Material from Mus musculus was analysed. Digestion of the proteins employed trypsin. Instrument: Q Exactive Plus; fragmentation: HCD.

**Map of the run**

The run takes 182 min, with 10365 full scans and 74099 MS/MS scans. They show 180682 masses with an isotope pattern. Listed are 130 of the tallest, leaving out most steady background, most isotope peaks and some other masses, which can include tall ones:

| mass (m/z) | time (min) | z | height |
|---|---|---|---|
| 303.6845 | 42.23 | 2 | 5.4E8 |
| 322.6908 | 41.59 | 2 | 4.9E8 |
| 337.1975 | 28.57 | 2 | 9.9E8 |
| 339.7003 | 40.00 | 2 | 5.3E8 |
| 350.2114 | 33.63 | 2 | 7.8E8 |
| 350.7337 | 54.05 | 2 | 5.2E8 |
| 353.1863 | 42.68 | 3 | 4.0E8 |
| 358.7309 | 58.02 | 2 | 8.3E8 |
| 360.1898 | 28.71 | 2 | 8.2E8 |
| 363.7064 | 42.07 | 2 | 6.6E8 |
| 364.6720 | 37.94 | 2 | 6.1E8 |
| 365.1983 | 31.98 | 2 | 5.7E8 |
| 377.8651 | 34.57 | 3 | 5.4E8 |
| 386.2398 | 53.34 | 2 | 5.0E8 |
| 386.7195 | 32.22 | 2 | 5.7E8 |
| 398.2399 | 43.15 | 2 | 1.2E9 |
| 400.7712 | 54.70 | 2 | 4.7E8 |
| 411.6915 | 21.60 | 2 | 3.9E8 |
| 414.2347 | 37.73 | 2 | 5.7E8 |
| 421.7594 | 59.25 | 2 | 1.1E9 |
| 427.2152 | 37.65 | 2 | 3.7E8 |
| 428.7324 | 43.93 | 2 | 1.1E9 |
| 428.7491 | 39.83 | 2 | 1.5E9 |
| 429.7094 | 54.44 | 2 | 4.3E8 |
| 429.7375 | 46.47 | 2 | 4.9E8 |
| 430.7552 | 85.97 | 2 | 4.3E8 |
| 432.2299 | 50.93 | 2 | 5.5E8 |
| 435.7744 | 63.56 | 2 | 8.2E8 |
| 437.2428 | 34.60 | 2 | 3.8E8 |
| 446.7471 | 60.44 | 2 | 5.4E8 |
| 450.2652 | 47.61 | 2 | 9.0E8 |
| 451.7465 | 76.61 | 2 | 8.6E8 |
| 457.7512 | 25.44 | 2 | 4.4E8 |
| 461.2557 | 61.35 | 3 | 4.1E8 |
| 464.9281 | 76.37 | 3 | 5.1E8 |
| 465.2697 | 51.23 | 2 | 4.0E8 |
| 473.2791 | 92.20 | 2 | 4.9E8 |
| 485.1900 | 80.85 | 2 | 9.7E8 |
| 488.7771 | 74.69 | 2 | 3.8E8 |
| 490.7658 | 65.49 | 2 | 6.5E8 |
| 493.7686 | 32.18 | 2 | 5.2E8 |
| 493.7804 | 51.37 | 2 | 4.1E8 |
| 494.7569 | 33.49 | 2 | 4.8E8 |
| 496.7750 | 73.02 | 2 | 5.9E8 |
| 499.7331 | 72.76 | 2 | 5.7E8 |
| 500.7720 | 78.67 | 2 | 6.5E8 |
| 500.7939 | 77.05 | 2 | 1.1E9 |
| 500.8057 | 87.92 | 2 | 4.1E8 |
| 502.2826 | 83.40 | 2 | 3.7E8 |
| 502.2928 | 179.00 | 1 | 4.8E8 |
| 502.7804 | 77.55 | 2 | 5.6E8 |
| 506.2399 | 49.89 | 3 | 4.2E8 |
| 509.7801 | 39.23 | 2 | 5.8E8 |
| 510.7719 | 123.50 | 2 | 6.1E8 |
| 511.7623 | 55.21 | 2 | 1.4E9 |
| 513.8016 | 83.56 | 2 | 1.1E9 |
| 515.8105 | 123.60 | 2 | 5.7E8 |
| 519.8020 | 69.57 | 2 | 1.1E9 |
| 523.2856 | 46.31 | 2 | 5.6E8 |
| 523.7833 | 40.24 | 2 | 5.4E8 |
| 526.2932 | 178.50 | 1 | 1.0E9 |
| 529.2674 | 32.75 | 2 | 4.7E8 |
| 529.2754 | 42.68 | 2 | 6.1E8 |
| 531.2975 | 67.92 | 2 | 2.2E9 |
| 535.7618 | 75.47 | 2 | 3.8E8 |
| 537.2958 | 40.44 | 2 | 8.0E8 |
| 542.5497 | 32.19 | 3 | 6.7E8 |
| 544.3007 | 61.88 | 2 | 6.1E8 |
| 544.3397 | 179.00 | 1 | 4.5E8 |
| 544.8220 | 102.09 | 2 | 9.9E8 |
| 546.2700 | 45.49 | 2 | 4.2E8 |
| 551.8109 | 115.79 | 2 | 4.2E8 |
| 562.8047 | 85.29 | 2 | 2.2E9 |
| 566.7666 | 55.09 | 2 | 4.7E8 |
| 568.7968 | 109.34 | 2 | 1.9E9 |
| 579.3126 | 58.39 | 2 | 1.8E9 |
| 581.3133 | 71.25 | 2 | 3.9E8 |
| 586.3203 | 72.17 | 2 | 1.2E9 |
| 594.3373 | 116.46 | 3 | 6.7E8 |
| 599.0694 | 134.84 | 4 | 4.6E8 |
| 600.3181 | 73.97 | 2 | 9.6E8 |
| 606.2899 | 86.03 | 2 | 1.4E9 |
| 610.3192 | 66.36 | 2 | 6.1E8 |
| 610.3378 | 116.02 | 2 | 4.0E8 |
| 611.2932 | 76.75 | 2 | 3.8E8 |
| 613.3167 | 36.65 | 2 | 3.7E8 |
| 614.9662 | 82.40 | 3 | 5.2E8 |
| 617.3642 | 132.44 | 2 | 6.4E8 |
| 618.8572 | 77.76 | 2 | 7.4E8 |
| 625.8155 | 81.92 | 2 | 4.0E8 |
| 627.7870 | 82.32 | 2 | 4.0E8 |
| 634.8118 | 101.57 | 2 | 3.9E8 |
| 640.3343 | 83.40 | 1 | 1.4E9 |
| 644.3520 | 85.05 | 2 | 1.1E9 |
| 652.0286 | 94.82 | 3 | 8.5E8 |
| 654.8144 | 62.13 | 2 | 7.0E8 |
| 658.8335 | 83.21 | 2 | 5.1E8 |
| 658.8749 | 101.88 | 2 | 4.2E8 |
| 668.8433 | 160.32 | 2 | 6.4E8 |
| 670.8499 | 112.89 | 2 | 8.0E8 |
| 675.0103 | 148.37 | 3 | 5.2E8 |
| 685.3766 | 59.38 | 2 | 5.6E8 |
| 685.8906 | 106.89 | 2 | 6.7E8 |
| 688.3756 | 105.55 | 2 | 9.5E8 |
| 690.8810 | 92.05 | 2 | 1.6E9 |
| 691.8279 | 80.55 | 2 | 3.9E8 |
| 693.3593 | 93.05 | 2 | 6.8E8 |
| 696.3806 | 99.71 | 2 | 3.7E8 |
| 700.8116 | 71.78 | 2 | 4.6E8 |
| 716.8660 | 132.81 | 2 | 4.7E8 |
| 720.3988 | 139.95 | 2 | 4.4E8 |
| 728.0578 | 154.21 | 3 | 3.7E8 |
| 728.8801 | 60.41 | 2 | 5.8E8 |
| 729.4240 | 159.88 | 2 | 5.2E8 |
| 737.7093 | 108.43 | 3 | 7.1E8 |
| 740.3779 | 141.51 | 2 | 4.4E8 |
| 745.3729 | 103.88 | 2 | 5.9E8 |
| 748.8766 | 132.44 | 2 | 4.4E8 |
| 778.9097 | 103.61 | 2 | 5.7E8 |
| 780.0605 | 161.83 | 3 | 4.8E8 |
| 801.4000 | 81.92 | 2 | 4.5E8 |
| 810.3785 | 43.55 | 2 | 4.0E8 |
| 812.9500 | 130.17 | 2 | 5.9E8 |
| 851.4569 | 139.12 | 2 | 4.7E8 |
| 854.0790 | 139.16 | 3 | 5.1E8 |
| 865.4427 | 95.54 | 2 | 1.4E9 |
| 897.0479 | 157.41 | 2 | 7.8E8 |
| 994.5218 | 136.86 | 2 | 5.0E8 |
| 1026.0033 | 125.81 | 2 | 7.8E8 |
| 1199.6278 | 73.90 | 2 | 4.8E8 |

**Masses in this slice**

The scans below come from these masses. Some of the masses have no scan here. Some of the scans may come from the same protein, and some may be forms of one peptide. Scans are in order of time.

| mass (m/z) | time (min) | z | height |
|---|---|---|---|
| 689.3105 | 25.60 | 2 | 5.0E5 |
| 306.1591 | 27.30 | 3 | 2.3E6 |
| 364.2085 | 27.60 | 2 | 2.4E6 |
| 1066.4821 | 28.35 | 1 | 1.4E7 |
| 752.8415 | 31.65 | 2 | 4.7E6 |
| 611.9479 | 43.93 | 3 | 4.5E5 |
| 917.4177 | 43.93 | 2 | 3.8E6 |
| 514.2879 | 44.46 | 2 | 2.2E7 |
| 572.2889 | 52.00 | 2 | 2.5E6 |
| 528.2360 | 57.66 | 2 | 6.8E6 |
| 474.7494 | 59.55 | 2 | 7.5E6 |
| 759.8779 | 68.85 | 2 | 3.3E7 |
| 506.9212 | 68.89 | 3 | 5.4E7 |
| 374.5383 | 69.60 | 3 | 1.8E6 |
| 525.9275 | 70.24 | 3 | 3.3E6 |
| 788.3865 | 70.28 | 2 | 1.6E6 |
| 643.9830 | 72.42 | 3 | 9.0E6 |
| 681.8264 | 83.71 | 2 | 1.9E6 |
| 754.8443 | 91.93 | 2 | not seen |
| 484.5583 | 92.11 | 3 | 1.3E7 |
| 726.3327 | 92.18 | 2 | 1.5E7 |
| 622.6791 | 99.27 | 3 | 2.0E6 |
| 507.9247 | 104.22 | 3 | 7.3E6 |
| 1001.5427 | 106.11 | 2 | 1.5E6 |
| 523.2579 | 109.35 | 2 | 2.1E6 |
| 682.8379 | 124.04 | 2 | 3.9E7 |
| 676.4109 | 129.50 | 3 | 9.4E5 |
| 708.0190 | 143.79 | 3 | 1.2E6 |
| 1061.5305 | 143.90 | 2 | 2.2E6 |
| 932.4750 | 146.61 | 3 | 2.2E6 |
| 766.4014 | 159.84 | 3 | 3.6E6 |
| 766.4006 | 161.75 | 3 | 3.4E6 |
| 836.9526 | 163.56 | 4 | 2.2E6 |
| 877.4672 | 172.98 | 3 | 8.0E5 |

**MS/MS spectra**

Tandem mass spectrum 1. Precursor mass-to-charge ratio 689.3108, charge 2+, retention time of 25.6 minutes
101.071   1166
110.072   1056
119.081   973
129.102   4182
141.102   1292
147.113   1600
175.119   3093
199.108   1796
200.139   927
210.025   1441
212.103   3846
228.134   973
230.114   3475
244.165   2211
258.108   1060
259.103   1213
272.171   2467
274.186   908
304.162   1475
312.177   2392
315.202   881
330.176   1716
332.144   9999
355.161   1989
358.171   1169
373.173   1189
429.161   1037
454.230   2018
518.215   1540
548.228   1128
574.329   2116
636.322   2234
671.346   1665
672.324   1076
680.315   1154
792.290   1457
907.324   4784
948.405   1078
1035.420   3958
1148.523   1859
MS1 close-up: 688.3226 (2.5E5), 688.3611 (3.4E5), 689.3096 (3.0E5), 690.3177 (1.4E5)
Peptide call: ASAIKDEDDEER [confident]
Protein: SRC kinase signaling inhibitor 1 (Srcin1, Q9QWI6)
Ion assignments: 907.324 [y7], 1035.420 [y8], 212.103 [b3-18], 230.114 [b3], 175.119 [y1], 355.161 [internal KDE-18], 1148.523 [y9], 518.215 [y8^2], 304.162 [y2], 792.290 [y6], 373.173 [internal KDE], 680.315 [precursor-18^2], 548.228 [y4]

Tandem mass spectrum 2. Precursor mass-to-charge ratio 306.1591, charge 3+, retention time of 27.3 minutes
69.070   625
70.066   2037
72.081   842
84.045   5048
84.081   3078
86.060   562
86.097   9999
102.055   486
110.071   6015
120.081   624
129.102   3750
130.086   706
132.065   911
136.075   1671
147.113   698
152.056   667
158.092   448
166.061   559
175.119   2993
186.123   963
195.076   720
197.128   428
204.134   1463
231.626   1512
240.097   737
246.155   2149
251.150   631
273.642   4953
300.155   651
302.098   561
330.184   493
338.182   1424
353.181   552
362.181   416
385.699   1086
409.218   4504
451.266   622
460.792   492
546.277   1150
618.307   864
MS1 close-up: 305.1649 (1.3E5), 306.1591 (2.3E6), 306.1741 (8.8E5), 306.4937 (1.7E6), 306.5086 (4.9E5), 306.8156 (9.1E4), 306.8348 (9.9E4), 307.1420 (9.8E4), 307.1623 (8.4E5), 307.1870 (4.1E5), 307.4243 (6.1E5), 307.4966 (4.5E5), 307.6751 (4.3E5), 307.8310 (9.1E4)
Peptide call: QEIHYAR [confident]
Protein: Disks large homolog 3 (Dlg3, P70175)
Ion assignments: 86.097 [L/I immonium], 110.071 [H immonium], 84.045 [E-18 immonium], 273.642 [y4^2], 409.218 [y3], 175.119 [y1], 246.155 [y2], 136.075 [Y immonium], 546.277 [y4], 385.699 [y6-18^2], 240.097 [b2-18], 300.155 [precursor-18^3], 251.150 [internal IH], 353.181 [b3-18], 330.184 [y5^2], 102.055 [E immonium], 158.092 [y1-17]

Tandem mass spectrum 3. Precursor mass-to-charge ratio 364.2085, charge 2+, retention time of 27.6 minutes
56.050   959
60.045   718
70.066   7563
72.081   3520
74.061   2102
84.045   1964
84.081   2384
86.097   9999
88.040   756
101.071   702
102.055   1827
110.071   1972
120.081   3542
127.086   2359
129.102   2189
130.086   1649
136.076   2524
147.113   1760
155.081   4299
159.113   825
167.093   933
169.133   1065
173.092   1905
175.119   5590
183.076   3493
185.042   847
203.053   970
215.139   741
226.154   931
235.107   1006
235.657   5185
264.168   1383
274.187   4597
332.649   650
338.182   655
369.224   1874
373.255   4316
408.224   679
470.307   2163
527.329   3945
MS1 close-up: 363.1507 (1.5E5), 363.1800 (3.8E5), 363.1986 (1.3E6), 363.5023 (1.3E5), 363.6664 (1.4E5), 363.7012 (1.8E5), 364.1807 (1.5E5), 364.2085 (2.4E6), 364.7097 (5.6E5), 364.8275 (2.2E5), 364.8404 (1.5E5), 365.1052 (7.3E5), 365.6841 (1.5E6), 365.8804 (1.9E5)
Peptide call: EAGPVVR [confident]
Protein: Disks large homolog 3 (Dlg3, P70175)
Ion assignments: 70.066 [P immonium], 175.119 [y1], 235.657 [y4^2], 274.187 [y2], 373.255 [y3], 155.081 [internal GP], 527.329 [y5], 72.081 [V immonium], 183.076 [b2-18], 127.086 [internal GP-28], 470.307 [y4], 84.045 [E-18 immonium], 173.092 [a2], 102.055 [a1], 264.168 [y5^2]

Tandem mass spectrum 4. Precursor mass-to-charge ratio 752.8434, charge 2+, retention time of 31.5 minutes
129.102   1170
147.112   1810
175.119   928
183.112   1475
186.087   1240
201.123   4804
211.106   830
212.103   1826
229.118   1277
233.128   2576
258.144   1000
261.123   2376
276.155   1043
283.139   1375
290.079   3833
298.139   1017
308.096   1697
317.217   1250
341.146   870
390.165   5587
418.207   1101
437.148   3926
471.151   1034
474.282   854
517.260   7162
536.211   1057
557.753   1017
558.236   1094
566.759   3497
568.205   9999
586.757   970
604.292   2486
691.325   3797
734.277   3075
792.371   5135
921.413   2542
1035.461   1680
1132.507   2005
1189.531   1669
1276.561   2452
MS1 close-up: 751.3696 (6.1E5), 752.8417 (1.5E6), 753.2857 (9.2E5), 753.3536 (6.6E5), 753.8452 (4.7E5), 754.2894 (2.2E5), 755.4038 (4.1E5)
Peptide call: EVSGPNETSSPGSEK [confident]
Protein: SRC kinase signaling inhibitor 1 (Srcin1, Q9QWI6)
Ion assignments: 517.260 [y5], 792.371 [y8], 201.123 [a2], 691.325 [y7], 566.759 [y11^2], 921.413 [y9], 604.292 [y6], 1276.561 [y13], 1132.507 [y11], 212.103 [internal PN], 147.112 [y1], 1035.461 [y10], 1189.531 [y12], 229.118 [b2], 129.102 [y1-18], 276.155 [y2], 298.139 [b3-18], 557.753 [y11-18^2], 258.144 [y2-18], 586.757 [y12-17^2], 341.146 [internal PNE], 211.106 [b2-18]

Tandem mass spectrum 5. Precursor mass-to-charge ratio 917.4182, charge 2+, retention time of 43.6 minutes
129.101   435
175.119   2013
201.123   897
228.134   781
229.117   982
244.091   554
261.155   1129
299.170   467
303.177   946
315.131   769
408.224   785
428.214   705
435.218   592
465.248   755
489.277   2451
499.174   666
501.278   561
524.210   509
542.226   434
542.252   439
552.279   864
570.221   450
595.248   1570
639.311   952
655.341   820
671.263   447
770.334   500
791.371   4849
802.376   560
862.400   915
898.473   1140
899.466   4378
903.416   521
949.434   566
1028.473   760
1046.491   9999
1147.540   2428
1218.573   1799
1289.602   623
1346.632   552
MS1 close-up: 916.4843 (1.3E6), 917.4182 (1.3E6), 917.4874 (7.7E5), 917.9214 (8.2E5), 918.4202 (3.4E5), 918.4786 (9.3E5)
Peptide call: VEGSN[+0.9840]GAATPSAPVC[+57.0215]GSGSK [fairly confident]
Protein: SRC kinase signaling inhibitor 1 (Srcin1, Q9QWI6)
Ion assignments: 1046.491 [y11], 791.371 [y8], 1147.540 [y12], 1218.573 [y13], 595.248 [y6], 229.117 [b2], 862.400 [y9], 201.123 [a2], 315.131 [internal N[+0.9840]GAA], 1028.473 [y11-18], 1289.602 [y14], 435.218 [y5], 949.434 [y10], 244.091 [internal N[+0.9840]GA], 1346.632 [y15], 770.334 [b9-18], 129.101 [y1-18]

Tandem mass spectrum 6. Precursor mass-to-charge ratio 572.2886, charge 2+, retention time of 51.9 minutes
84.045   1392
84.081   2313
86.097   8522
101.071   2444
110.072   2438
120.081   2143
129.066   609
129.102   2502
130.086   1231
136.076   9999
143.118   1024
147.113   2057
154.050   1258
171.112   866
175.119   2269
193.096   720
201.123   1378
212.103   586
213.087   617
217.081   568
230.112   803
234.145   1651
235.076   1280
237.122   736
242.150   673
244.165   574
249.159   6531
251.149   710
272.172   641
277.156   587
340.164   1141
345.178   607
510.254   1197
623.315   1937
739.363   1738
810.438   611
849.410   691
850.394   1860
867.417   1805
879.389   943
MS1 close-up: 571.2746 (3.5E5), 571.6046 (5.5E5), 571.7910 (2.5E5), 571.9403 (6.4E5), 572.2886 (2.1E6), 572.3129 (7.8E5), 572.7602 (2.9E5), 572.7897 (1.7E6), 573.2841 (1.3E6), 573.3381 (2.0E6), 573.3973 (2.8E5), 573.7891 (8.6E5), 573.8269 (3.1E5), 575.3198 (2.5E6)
Peptide call: YIQTQFESK [confident]
Protein: Guanine nucleotide-binding protein G(o) subunit alpha (Gnao1, P18872)
Ion assignments: 136.076 [Y immonium], 86.097 [L/I immonium], 249.159 [a2], 129.102 [y1-18], 101.071 [Q immonium], 84.081 [K-17 immonium], 120.081 [F immonium], 147.113 [y1], 850.394 [y7-17], 867.417 [y7], 739.363 [y6], 234.145 [y2], 84.045 [E-18 immonium], 130.086 [y1-17], 510.254 [y4], 230.112 [internal QT], 849.410 [y7-18], 242.150 [internal IQ], 345.178 [y3-18], 277.156 [b2], 212.103 [internal QT-18], 217.081 [internal ES]

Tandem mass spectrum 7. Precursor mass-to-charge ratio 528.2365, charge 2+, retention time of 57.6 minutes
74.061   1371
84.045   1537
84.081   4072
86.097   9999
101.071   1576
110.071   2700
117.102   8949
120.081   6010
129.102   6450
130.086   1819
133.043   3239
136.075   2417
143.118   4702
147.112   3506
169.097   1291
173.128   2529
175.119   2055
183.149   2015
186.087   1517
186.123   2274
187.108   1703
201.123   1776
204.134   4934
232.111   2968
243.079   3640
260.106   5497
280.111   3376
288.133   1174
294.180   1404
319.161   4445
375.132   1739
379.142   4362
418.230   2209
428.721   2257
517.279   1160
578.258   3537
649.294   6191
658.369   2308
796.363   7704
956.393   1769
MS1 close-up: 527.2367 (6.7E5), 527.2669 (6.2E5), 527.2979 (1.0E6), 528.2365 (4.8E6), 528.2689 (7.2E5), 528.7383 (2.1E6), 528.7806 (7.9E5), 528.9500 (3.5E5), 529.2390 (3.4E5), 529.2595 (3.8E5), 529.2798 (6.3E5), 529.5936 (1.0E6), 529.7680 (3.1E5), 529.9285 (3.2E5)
Peptide call: VC[+57.0215]FAC[+57.0215]VDGK [confident]
Protein: Clathrin heavy chain 1 (Cltc, Q68FD5)
Ion assignments: 796.363 [y7], 129.102 [y1-18], 649.294 [y6], 120.081 [F immonium], 260.106 [b2], 204.134 [y2], 319.161 [y3], 379.142 [internal C[+57.0215]FA], 84.081 [K-17 immonium], 578.258 [y5], 147.112 [y1], 133.043 [C(cam) immonium], 232.111 [a2], 186.123 [y2-18], 418.230 [y4], 130.086 [y1-17], 956.393 [y8], 375.132 [internal C[+57.0215]VD], 187.108 [y2-17]

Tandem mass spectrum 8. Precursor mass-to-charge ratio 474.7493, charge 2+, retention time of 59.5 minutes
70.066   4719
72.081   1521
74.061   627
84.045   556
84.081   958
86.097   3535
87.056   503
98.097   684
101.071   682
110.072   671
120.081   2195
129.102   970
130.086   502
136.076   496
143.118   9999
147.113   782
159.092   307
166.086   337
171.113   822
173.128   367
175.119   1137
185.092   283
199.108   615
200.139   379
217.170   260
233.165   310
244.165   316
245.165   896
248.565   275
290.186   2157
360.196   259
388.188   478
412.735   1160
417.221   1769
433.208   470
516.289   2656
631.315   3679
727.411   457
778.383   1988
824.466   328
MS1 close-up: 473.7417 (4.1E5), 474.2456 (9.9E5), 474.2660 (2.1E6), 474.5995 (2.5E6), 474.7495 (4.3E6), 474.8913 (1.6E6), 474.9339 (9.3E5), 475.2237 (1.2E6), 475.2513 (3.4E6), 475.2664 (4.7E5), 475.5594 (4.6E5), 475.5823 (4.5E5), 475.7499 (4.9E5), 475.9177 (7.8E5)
Peptide call: [+57.0215]-LFDVGGQR [fairly confident]
Protein: Guanine nucleotide-binding protein G(o) subunit alpha (Gnao1, P18872)
Ion assignments: 143.118 [a1], 631.315 [y6], 86.097 [L/I immonium], 516.289 [y5], 120.081 [F immonium], 290.186 [a2], 778.383 [y7], 417.221 [y4], 72.081 [V immonium], 175.119 [y1], 171.113 [b1], 101.071 [Q immonium], 84.045 [Q-17 immonium], 433.208 [b3], 360.196 [y3]

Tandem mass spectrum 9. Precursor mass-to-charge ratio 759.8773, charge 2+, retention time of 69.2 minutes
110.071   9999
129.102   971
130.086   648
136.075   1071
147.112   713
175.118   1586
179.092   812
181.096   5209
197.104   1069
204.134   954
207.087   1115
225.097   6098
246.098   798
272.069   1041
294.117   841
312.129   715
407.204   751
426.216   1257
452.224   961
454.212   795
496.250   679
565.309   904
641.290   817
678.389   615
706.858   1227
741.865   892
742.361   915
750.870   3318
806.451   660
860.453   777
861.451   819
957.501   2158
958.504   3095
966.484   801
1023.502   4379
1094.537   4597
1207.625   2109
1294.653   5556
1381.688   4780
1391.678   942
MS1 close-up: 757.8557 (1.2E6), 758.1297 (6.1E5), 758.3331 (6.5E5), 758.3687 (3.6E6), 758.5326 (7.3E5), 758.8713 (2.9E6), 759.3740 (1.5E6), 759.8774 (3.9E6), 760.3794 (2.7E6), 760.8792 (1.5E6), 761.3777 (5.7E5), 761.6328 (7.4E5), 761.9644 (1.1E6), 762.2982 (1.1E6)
Peptide call: HSSLAGC[+57.0215]QIINYR [confident]
Protein: Clathrin heavy chain 1 (Cltc, Q68FD5)
Ion assignments: 110.071 [H immonium], 225.097 [b2], 1294.653 [y11], 1381.688 [y12], 1094.537 [y9], 1023.502 [y8], 750.870 [precursor-18^2], 1207.625 [y10], 175.118 [y1], 207.087 [b2-18], 136.075 [Y immonium], 197.104 [a2], 452.224 [y3], 565.309 [y4], 294.117 [b3-18], 966.484 [y7], 407.204 [b4-18], 312.129 [b3], 496.250 [b5], 806.451 [y6], 678.389 [y5]

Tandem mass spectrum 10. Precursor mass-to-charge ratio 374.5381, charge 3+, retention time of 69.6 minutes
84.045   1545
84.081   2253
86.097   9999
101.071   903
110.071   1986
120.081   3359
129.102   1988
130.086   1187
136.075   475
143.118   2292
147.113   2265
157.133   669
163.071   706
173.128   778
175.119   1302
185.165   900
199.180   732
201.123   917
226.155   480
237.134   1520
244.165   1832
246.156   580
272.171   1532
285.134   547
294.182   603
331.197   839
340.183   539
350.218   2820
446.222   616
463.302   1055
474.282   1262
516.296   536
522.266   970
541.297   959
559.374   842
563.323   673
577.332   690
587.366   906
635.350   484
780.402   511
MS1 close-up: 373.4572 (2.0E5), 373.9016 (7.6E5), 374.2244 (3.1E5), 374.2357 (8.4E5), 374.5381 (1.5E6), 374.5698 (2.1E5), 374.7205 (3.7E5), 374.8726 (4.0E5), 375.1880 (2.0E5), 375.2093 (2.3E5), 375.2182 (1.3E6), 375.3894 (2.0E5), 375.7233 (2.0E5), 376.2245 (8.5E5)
Peptide call: IVETHFTFK [leaning]
Protein: Guanine nucleotide-binding protein G(o) subunit alpha (Gnao1, P18872) (or a close relative), if the peptide is right
Ion assignments: 86.097 [L/I immonium], 120.081 [F immonium], 147.113 [y1], 84.081 [K-17 immonium], 129.102 [y1-18], 110.071 [H immonium], 84.045 [E-18 immonium], 130.086 [y1-17], 185.165 [a2], 446.222 [y7-18^2], 294.182 [y2], 340.183 [y5^2], 780.402 [y6]

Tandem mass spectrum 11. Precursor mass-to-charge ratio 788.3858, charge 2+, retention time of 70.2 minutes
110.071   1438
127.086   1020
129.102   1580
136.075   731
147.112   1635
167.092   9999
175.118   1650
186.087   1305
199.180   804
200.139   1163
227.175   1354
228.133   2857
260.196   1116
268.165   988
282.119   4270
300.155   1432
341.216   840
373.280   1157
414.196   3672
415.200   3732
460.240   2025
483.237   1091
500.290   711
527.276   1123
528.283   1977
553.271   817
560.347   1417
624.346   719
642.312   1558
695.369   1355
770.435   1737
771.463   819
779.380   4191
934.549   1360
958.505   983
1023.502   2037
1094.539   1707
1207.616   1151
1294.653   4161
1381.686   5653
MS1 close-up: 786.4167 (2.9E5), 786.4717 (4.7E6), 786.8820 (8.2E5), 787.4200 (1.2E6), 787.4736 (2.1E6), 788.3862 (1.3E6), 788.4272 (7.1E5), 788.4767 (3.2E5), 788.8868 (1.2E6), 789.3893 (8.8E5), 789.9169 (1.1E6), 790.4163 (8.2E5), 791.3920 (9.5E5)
Compared with scan 9, the neutral mass is about 57.02 Da heavier. Recurring here: scan 9's y1, y8, y9, y10, y11 and y12. Moved by the same mass: scan 9's b2 to 282.119, b5 to 553.271.
Peptide call: H[+57.0215]SSLAGC[+57.0215]QIINYR [fairly confident]
Protein: Clathrin heavy chain 1 (Cltc, Q68FD5)
Ion assignments: 167.092 [a1], 1381.686 [y12], 282.119 [b2], 779.380 [precursor-18^2], 1294.653 [y11], 228.133 [internal IN], 1023.502 [y8], 1094.539 [y9], 175.118 [y1], 110.071 [H immonium], 227.175 [internal II], 200.139 [internal IN-28], 1207.616 [y10], 341.216 [internal IIN], 553.271 [b5], 199.180 [internal II-28], 136.075 [Y immonium]

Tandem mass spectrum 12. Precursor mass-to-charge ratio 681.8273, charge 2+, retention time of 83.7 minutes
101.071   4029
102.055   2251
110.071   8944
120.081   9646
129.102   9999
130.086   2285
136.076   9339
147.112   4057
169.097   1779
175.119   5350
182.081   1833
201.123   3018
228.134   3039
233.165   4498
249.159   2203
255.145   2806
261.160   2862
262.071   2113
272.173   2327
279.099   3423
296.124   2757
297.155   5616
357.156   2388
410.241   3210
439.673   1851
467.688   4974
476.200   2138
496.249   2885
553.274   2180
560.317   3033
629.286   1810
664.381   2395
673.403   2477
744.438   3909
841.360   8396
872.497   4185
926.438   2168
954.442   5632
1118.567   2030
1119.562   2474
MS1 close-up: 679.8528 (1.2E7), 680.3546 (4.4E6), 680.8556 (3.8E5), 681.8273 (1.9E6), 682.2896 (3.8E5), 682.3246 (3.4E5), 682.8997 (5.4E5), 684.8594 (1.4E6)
Peptide call: HSSLAGC[+57.0215]QIINY [confident]
Protein: Clathrin heavy chain 1 (Cltc, Q68FD5)
Ion assignments: 136.076 [Y immonium], 110.071 [H immonium], 841.360 [b8], 954.442 [b9], 101.071 [Q immonium], 279.099 [y2-17], 496.249 [b5], 296.124 [y2], 357.156 [b7^2], 553.274 [b6], 182.081 [y1]

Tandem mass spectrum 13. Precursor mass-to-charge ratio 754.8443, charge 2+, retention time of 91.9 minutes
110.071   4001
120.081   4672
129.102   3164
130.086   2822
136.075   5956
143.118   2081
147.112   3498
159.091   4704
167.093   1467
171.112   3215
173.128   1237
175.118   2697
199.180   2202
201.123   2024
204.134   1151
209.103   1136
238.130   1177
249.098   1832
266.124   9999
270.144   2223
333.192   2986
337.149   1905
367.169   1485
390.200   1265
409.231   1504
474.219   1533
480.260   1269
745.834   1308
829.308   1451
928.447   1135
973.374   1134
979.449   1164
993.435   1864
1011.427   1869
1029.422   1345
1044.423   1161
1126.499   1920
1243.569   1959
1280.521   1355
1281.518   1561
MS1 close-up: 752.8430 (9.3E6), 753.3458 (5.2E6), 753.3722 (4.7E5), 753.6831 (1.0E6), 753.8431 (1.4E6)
Peptide call: AH[+57.0215]TMTDDVTFWK [tentative]; alternatively [+57.0215]-AHTMTDDVTFWK [doubtful]
Protein: Clathrin heavy chain 1 (Cltc, Q68FD5), if the peptide is right
Ion assignments, taking the likeliest candidate: 266.124 [b2], 159.091 [W immonium], 120.081 [F immonium], 110.071 [H immonium], 147.112 [y1], 129.102 [y1-18], 333.192 [y2], 130.086 [y1-17], 201.123 [internal VT], 1243.569 [y10], 1011.427 [b9-18], 367.169 [b3], 829.308 [b7], 1029.422 [b9], 745.834 [precursor-18^2], 480.260 [y3], 173.128 [internal VT-28], 238.130 [a2]

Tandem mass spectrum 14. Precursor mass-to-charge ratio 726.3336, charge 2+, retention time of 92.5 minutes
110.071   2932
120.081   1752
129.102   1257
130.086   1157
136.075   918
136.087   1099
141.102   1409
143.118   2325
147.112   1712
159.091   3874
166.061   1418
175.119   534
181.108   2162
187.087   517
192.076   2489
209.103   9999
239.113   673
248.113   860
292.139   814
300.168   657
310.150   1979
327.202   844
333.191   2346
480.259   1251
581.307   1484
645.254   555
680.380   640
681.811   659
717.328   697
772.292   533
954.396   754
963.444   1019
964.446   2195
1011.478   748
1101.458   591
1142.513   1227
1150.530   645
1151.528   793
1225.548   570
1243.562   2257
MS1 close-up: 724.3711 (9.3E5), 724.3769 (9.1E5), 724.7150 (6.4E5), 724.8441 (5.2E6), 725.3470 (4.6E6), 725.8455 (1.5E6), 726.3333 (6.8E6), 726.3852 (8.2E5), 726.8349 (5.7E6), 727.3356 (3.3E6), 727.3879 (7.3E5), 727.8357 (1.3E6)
Peptide call: AHTMTDDVTFWK [confident]
Protein: Clathrin heavy chain 1 (Cltc, Q68FD5)
Ion assignments: 209.103 [b2], 159.091 [W immonium], 110.071 [H immonium], 333.191 [y2], 1243.562 [y10], 181.108 [a2], 310.150 [b3], 120.081 [F immonium], 147.112 [y1], 581.307 [y4], 129.102 [y1-18], 480.259 [y3], 1142.513 [y9], 130.086 [y1-17], 292.139 [b3-18], 954.396 [b9-18], 1011.478 [y8], 717.328 [precursor-18^2], 239.113 [internal HT], 681.811 [y11-18^2], 680.380 [y5], 1101.458 [b10-18], 1225.548 [y10-18], 772.292 [b7]

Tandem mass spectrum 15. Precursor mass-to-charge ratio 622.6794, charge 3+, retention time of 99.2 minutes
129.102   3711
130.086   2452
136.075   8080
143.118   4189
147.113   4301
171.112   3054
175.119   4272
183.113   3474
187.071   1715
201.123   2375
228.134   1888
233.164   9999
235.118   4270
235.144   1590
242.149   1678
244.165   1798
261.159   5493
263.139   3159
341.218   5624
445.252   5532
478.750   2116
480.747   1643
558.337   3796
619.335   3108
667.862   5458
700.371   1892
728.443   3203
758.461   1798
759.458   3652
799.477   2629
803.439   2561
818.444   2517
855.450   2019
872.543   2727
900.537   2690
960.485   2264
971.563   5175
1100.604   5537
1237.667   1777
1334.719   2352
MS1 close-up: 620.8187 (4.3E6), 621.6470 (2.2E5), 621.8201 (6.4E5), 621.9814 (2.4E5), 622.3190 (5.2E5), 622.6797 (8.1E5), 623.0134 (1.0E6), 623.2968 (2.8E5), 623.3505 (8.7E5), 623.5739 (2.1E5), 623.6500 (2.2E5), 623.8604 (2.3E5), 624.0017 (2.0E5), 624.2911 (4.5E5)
Peptide call: IFVTAPHEATAGIIGVNR [confident]
Protein: Clathrin heavy chain 1 (Cltc, Q68FD5)
Ion assignments: 233.164 [a2], 341.218 [internal GIIG], 1100.604 [y11], 445.252 [y4], 261.159 [b2], 667.862 [y13^2], 971.563 [y10], 175.119 [y1], 235.118 [internal PH], 143.118 [internal GI-28], 558.337 [y5], 183.113 [internal VT-18], 728.443 [y7], 619.335 [y12^2], 171.112 [internal GI], 799.477 [y8], 803.439 [y16^2], 201.123 [internal VT], 1334.719 [y13], 1237.667 [y12], 242.149 [internal AGI]

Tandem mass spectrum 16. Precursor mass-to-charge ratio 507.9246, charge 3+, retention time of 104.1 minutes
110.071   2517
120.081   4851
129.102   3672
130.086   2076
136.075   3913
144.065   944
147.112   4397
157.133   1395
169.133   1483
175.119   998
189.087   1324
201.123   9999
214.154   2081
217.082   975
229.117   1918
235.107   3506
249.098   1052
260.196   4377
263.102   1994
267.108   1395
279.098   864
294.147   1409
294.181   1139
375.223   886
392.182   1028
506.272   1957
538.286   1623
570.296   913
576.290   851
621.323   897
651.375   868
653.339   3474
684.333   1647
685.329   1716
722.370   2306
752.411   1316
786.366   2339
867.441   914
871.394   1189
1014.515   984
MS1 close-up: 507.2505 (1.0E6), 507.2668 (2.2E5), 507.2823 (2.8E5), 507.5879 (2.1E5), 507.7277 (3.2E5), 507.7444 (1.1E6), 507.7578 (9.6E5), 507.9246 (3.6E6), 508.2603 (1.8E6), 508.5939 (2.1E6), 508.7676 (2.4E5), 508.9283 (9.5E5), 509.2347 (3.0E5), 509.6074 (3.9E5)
Peptide call: [+57.0215]-ALEHFTDLYDIK [tentative]; alternatively ALE[+57.0215]HFTDLYDIK [doubtful]
Protein: Clathrin heavy chain 1 (Cltc, Q68FD5), if the peptide is right
Ion assignments, taking the likeliest candidate: 120.081 [F immonium], 147.112 [y1], 260.196 [y2], 136.075 [Y immonium], 129.102 [y1-18], 110.071 [H immonium], 214.154 [a2], 130.086 [y1-17], 538.286 [y4], 871.394 [b7], 392.182 [internal DLY], 1014.515 [y8], 867.441 [y7], 375.223 [y3], 651.375 [y5], 576.290 [y9^2]

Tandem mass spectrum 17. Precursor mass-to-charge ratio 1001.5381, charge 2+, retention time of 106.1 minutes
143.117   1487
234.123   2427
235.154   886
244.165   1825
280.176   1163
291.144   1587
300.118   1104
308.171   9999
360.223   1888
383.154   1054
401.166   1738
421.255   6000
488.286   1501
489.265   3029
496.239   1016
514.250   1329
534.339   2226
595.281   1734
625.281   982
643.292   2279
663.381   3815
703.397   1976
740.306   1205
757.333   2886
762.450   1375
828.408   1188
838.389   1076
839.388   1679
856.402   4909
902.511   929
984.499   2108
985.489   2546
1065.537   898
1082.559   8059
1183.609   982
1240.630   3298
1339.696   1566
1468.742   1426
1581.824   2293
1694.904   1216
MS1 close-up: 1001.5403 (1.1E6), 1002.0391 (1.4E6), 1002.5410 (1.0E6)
Peptide call: [+57.0215]-LHIIEVGTPPTGNQPFPK [tentative]; alternatively LH[+57.0215]IIEVGTPPTGNQPFPK [doubtful]
Protein: Clathrin heavy chain 1 (Cltc, Q68FD5), if the peptide is right
Ion assignments, taking the likeliest candidate: 308.171 [b2], 1082.559 [y10], 421.255 [b3], 663.381 [b5], 1240.630 [y12], 1581.824 [y15], 534.339 [b4], 244.165 [y2], 595.281 [internal PPTGNQ], 1339.696 [y13], 488.286 [y4], 143.117 [a1], 1468.742 [y14], 762.450 [b6], 1694.904 [y16], 280.176 [a2], 1183.609 [y11], 902.511 [b8-18], 1065.537 [y10-17]

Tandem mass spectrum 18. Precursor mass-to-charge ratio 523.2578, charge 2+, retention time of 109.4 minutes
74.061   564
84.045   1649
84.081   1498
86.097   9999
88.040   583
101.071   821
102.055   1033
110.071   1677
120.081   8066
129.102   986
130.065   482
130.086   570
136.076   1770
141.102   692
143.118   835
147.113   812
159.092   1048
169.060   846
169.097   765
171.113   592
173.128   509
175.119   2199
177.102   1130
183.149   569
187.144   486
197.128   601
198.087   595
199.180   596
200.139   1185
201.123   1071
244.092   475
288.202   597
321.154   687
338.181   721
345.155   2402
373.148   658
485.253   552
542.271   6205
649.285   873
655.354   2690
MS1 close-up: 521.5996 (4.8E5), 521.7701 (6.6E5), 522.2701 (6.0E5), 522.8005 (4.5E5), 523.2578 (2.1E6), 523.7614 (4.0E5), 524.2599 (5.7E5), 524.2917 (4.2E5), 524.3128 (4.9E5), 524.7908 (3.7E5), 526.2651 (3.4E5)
Peptide call: EGGFLGFYR [confident]
Protein: Solute carrier family 25 member 16 (Slc25a16, Q8C0K5)
Ion assignments: 86.097 [L/I immonium], 120.081 [F immonium], 542.271 [y4], 655.354 [y5], 175.119 [y1], 136.076 [Y immonium], 84.045 [E-18 immonium], 102.055 [a1], 169.060 [b2-18], 143.118 [internal LG-28], 338.181 [y2], 321.154 [y2-17], 373.148 [b4-18], 171.113 [internal LG], 485.253 [y3], 244.092 [b3]

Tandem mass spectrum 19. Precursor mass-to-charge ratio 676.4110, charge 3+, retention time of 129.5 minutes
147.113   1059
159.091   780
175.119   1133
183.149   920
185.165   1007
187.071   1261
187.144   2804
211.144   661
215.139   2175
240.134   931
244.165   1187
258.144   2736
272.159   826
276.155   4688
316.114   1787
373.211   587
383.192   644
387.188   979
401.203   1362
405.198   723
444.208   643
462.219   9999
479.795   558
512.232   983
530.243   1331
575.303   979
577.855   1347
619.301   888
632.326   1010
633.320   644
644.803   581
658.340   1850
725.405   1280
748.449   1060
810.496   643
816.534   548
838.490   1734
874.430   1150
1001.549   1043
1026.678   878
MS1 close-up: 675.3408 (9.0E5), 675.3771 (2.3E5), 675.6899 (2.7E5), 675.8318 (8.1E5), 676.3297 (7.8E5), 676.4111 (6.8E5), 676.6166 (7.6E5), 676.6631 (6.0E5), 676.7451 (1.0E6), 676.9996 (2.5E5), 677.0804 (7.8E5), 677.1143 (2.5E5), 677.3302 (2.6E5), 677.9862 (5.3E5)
Peptide call: RLQQAQLYPIAIFIKPK [fairly confident]
Protein: Disks large homolog 3 (Dlg3, P70175)
Ion assignments: 838.490 [b7], 725.405 [b6], 244.165 [y2], 147.113 [y1], 1001.549 [b8], 1026.678 [y9], 810.496 [a7], 816.534 [y7]

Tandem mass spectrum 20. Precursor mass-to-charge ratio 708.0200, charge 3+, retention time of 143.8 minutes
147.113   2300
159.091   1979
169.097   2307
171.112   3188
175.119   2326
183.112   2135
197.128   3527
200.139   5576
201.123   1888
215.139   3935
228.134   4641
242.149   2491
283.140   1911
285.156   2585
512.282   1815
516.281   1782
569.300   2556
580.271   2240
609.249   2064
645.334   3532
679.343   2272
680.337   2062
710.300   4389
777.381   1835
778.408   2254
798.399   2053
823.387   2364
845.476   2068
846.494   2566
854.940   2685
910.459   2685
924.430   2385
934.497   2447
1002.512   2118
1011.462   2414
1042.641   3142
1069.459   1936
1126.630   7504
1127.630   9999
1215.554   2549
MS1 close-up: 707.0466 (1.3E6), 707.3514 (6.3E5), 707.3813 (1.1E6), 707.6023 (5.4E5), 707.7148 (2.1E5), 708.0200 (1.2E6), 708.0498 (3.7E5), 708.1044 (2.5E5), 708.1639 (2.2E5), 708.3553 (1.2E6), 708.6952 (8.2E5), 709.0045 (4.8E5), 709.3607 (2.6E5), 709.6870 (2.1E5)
Peptide call: NLGINPANIGFSTLTMESDK [confident]
Protein: Clathrin heavy chain 1 (Cltc, Q68FD5)
Ion assignments: 200.139 [a2], 228.134 [b2], 710.300 [y6], 910.459 [y17-18^2], 285.156 [b3], 1215.554 [y11], 1011.462 [y9], 924.430 [y8], 823.387 [y7], 147.113 [y1], 609.249 [y5], 283.140 [internal NPA], 777.381 [b8-17], 512.282 [b5]

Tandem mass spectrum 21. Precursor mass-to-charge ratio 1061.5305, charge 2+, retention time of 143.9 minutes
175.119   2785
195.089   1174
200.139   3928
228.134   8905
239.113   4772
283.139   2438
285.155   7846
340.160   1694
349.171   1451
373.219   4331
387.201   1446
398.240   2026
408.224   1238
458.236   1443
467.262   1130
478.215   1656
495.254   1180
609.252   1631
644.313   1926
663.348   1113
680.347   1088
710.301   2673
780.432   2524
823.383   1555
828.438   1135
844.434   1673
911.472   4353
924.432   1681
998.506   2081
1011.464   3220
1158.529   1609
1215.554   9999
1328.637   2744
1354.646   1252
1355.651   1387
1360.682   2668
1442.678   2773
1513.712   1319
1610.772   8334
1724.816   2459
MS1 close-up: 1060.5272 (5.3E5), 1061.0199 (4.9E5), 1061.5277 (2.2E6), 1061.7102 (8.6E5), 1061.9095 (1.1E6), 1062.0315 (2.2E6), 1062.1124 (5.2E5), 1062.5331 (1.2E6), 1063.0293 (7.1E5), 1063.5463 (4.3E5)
The same neutral mass as scan 20, at another charge and at about the same time. The peaks in common include scan 20's b2, b3, y5, y6, y7, y8, y9 and y11.
Peptide call: NLGINPANIGFSTLTMESDK [confident]
Protein: Clathrin heavy chain 1 (Cltc, Q68FD5)
Ion assignments: 1215.554 [y11], 228.134 [b2], 1610.772 [y15], 285.155 [b3], 200.139 [a2], 1011.464 [y9], 1442.678 [y13], 1328.637 [y12], 710.301 [y6], 1724.816 [y16], 283.139 [internal NPA], 398.240 [b4], 924.432 [y8], 478.215 [y4], 609.252 [y5], 1158.529 [y10], 823.383 [y7], 349.171 [y3], 1513.712 [y14], 495.254 [b5-17], 663.348 [b7-17]

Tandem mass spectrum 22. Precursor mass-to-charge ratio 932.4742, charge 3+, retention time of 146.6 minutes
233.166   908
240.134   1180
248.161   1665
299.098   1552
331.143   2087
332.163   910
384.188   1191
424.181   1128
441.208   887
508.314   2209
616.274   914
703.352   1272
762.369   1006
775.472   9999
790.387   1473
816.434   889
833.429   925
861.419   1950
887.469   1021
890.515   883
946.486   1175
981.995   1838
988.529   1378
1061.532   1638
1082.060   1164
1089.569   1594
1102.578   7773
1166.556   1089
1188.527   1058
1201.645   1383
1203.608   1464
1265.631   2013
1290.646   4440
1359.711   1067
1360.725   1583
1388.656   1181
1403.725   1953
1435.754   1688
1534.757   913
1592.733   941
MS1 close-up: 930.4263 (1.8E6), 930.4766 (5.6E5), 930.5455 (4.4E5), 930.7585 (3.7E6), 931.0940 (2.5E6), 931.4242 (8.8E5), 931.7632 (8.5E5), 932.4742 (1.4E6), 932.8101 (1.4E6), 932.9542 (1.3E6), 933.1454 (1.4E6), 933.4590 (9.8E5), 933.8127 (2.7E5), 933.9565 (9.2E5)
Peptide call: GNSGLGFSIAGGIDNPHVPDDPGIFITK [fairly confident]
Protein: Disks large homolog 3 (Dlg3, P70175)
Ion assignments: 775.472 [y7], 1102.578 [y10], 508.314 [y4], 1265.631 [b26-18^2], 981.995 [y19^2], 1435.754 [y13], 248.161 [y2], 299.098 [b4-17], 1201.645 [y11], 946.486 [y18^2], 1082.060 [y21^2], 833.429 [b9], 616.274 [b7-17]
Likely also present: AVC[+57.0215]MLSNTTAIAEAWAR/2 at m/z 932.95, with 331.143 [b3], 703.352 [y6], 816.434 [y7], 887.469 [y8], 988.529 [y9], 1089.569 [y10], 1203.608 [y11], 1290.646 [y12], 1403.725 [y13]

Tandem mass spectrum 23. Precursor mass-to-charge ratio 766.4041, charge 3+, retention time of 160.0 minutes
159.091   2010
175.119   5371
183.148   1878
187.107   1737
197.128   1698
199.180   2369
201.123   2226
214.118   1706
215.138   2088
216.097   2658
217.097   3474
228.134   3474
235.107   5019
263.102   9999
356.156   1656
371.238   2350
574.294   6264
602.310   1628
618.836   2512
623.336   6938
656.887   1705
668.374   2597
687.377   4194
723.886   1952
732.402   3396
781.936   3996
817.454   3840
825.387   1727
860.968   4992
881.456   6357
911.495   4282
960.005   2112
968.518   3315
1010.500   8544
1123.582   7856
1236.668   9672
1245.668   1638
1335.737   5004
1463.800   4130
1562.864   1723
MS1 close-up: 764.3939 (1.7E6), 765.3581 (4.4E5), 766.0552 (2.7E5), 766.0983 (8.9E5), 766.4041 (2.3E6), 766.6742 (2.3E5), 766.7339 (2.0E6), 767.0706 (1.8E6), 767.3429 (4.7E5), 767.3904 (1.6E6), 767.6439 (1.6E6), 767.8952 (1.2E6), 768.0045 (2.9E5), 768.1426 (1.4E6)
Peptide call: FDVNTSAVQVLIEH[+57.0215]IGNLDR [fairly confident]
Protein: Clathrin heavy chain 1 (Cltc, Q68FD5)
Ion assignments: 263.102 [b2], 1236.668 [y10], 1010.500 [y8], 1123.582 [y9], 881.456 [y7], 574.294 [y5], 175.119 [y1], 235.107 [a2], 1335.737 [y11], 860.968 [y15^2], 911.495 [y16^2], 687.377 [y6], 1463.800 [y12], 781.936 [y13^2], 817.454 [y14^2], 228.134 [internal VQ], 732.402 [y12^2], 968.518 [y17^2], 216.097 [internal NT], 668.374 [y11^2], 618.836 [y10^2], 960.005 [y17-17^2], 723.886 [y12-17^2], 1562.864 [y13], 214.118 [internal VN]

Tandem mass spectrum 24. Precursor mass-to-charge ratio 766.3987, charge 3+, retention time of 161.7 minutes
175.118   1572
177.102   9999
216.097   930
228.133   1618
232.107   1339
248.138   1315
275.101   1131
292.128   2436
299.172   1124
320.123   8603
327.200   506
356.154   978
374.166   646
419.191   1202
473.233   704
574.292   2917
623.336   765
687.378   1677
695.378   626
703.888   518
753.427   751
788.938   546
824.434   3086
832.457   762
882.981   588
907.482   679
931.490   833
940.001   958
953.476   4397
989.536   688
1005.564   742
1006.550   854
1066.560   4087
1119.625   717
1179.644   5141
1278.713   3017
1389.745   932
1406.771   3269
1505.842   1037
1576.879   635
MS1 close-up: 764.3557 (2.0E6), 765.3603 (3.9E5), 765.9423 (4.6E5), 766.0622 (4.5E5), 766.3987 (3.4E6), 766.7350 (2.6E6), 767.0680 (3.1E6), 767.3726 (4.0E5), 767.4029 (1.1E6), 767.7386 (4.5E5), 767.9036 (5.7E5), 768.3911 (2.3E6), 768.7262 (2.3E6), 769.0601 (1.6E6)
Same precursor as scan 23, but 2 min later. A modification may sit on another residue here, which would move the fragments between the two sites. Recurring here: that scan's y1, y5 and y6.
Peptide call: [+57.0215]-FDVNTSAVQVLIEHIGNLDR [leaning]
Protein: Clathrin heavy chain 1 (Cltc, Q68FD5), if the peptide is right
Ion assignments: 177.102 [a1], 320.123 [b2], 1179.644 [y10], 953.476 [y8], 1066.560 [y9], 1406.771 [y12], 824.434 [y7], 1278.713 [y11], 574.292 [y5], 292.128 [a2], 687.378 [y6], 228.133 [internal VQ], 175.118 [y1], 419.191 [b3], 299.172 [internal AVQ], 1505.842 [y13], 940.001 [y17^2], 1389.745 [y12-17], 216.097 [internal NT], 931.490 [y17-17^2], 832.457 [y15^2], 753.427 [y13^2], 989.536 [y18^2], 374.166 [internal NTSA], 1576.879 [y14], 695.378 [y12-17^2], 882.981 [y16^2], 788.938 [y14^2], 703.888 [y12^2], 327.200 [internal VQV]

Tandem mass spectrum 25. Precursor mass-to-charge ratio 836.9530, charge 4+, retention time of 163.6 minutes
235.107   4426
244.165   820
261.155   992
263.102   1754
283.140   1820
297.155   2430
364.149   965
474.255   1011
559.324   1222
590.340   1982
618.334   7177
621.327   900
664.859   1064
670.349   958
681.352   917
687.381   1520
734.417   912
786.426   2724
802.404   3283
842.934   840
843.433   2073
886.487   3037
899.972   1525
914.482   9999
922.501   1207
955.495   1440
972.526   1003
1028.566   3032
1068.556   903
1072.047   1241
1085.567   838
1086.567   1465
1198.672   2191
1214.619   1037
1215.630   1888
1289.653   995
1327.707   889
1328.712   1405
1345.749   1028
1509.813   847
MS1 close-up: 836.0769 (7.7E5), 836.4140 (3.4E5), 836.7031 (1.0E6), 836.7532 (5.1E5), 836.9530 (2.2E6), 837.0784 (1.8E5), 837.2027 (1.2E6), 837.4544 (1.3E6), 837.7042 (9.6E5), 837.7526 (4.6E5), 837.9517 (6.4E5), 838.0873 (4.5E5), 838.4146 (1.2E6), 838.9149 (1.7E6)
Peptide call: RFQSVPAQPGQTSPLLQYFGILLDQGQLNK isolated at M+1 [fairly confident]
Protein: Clathrin heavy chain 1 (Cltc, Q68FD5)
Ion assignments: 914.482 [b8], 618.334 [b5], 802.404 [y7], 886.487 [a8], 1028.566 [y9], 786.426 [b7], 297.155 [internal PAQ], 1198.672 [y11], 590.340 [a5], 283.140 [internal QPG], 687.381 [y6], 1328.712 [y12-17], 559.324 [y5], 664.859 [y12-17^2], 1345.749 [y12], 261.155 [y2], 670.349 [y6-17], 1068.556 [b10]

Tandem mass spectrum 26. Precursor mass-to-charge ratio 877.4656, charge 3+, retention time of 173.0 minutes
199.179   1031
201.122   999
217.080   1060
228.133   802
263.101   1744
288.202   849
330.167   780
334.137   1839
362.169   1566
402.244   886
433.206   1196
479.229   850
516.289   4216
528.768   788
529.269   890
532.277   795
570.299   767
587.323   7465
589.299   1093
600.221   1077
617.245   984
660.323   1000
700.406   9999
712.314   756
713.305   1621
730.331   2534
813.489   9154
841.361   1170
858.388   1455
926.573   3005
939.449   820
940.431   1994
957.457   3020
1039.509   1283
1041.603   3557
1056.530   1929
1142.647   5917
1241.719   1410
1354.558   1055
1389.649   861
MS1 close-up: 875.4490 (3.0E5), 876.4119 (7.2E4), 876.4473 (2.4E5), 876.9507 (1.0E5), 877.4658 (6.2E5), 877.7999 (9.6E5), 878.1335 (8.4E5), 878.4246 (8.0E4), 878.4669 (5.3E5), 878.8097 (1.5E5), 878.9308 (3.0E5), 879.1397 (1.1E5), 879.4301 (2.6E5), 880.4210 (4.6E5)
Peptide call: ATDTNNIQVVFDAVTDIIIANNLR [confident]
Protein: Guanine nucleotide-binding protein G(o) subunit alpha (Gnao1, P18872)
Ion assignments: 700.406 [y6], 813.489 [y7], 587.323 [y5], 1142.647 [y10], 516.289 [y4], 1041.603 [y9], 957.457 [b9], 926.573 [y8], 730.331 [b7], 940.431 [b9-17], 1056.530 [b10], 334.137 [internal FDA], 263.101 [internal FD], 713.305 [b7-17], 362.169 [internal VFD], 858.388 [b8], 1241.719 [y11], 1039.509 [b10-17], 433.206 [internal VFDA], 841.361 [b8-17], 600.221 [b6-17], 217.080 [internal TD], 201.122 [internal VT], 617.245 [b6], 402.244 [y3], 1389.649 [b13], 288.202 [y2], 939.449 [b9-18], 228.133 [internal NI], 330.167 [internal TDI], 570.299 [y5-17], 712.314 [b7-18]

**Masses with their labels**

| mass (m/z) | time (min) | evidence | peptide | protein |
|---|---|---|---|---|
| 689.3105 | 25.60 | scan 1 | ASAIKDEDDEER | Srcin1 |
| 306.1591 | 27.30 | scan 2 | QEIHYAR | Dlg3 |
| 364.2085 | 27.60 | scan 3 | EAGPVVR | Dlg3 |
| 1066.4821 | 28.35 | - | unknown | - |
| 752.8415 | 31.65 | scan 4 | EVSGPNETSSPGSEK | Srcin1 |
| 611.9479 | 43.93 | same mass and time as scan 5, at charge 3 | VEGSN[+0.9840]GAATPSAPVC[+57.0215]GSGSK | Srcin1 |
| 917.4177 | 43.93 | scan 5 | VEGSN[+0.9840]GAATPSAPVC[+57.0215]GSGSK | Srcin1 |
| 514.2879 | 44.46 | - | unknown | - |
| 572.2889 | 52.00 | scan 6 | YIQTQFESK | Gnao1 |
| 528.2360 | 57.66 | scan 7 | VC[+57.0215]FAC[+57.0215]VDGK | Cltc |
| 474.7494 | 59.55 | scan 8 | [+57.0215]-LFDVGGQR | Gnao1 |
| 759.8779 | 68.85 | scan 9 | HSSLAGC[+57.0215]QIINYR | Cltc |
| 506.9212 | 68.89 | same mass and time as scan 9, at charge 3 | HSSLAGC[+57.0215]QIINYR | Cltc |
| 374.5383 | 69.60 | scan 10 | IVETHFTFK (uncertain) | Gnao1 (or a close relative), if the peptide is right |
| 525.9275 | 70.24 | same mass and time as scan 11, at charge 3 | H[+57.0215]SSLAGC[+57.0215]QIINYR | Cltc |
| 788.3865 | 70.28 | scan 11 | H[+57.0215]SSLAGC[+57.0215]QIINYR | Cltc |
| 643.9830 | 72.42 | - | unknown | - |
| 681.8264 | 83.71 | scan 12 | HSSLAGC[+57.0215]QIINY | Cltc |
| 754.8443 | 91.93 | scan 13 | AH[+57.0215]TMTDDVTFWK (uncertain) | Cltc, if the peptide is right |
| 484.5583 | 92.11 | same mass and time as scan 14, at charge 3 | AHTMTDDVTFWK | Cltc |
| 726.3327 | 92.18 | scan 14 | AHTMTDDVTFWK | Cltc |
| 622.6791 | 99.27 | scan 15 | IFVTAPHEATAGIIGVNR | Cltc |
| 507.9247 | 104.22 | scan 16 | [+57.0215]-ALEHFTDLYDIK (uncertain) | Cltc, if the peptide is right |
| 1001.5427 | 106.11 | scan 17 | [+57.0215]-LHIIEVGTPPTGNQPFPK (only a guess) | Cltc, if the peptide is right |
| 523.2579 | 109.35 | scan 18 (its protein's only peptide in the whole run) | EGGFLGFYR | Slc25a16 (rests on one peptide) |
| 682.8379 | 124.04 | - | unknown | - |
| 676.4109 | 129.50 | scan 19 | RLQQAQLYPIAIFIKPK | Dlg3 |
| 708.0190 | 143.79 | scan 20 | NLGINPANIGFSTLTMESDK | Cltc |
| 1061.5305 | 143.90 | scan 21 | NLGINPANIGFSTLTMESDK | Cltc |
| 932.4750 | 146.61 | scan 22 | GNSGLGFSIAGGIDNPHVPDDPGIFITK | Dlg3 |
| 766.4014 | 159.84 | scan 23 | FDVNTSAVQVLIEH[+57.0215]IGNLDR | Cltc |
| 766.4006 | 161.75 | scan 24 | [+57.0215]-FDVNTSAVQVLIEHIGNLDR (uncertain) | Cltc, if the peptide is right |
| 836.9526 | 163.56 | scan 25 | RFQSVPAQPGQTSPLLQYFGILLDQGQLNK isolated at M+1 | Cltc |
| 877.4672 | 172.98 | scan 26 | ATDTNNIQVVFDAVTDIIIANNLR | Gnao1 |

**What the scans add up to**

- Scans 1, 4 and 5: 3 peptides of SRC kinase signaling inhibitor 1 (Srcin1, Q9QWI6). These scans cover residues 667-686, 1140-1151 and 1213-1227 of its 1250 residues.
- Scans 2, 3, 19 and 22: 4 peptides of Disks large homolog 3 (Dlg3, P70175). These scans cover residues 155-182, 223-229, 654-660 and 762-778 of its 849 residues.
- Scans 6, 8 and 26: 3 peptides of Guanine nucleotide-binding protein G(o) subunit alpha (Gnao1, P18872). These scans cover residues 199-206, 303-311 and 326-349 of its 354 residues. Scan 10 may belong here too.
- Scans 7, 9, 11, 12, 14, 15, 20, 21, 23 and 25: 8 peptides of Clathrin heavy chain 1 (Cltc, Q68FD5). These scans cover residues 17-36, 101-112, 145-157, 303-320, 400-429, 1075-1094 and 1256-1264 of its 1675 residues. Scans 13, 16, 17 and 24 may belong here too.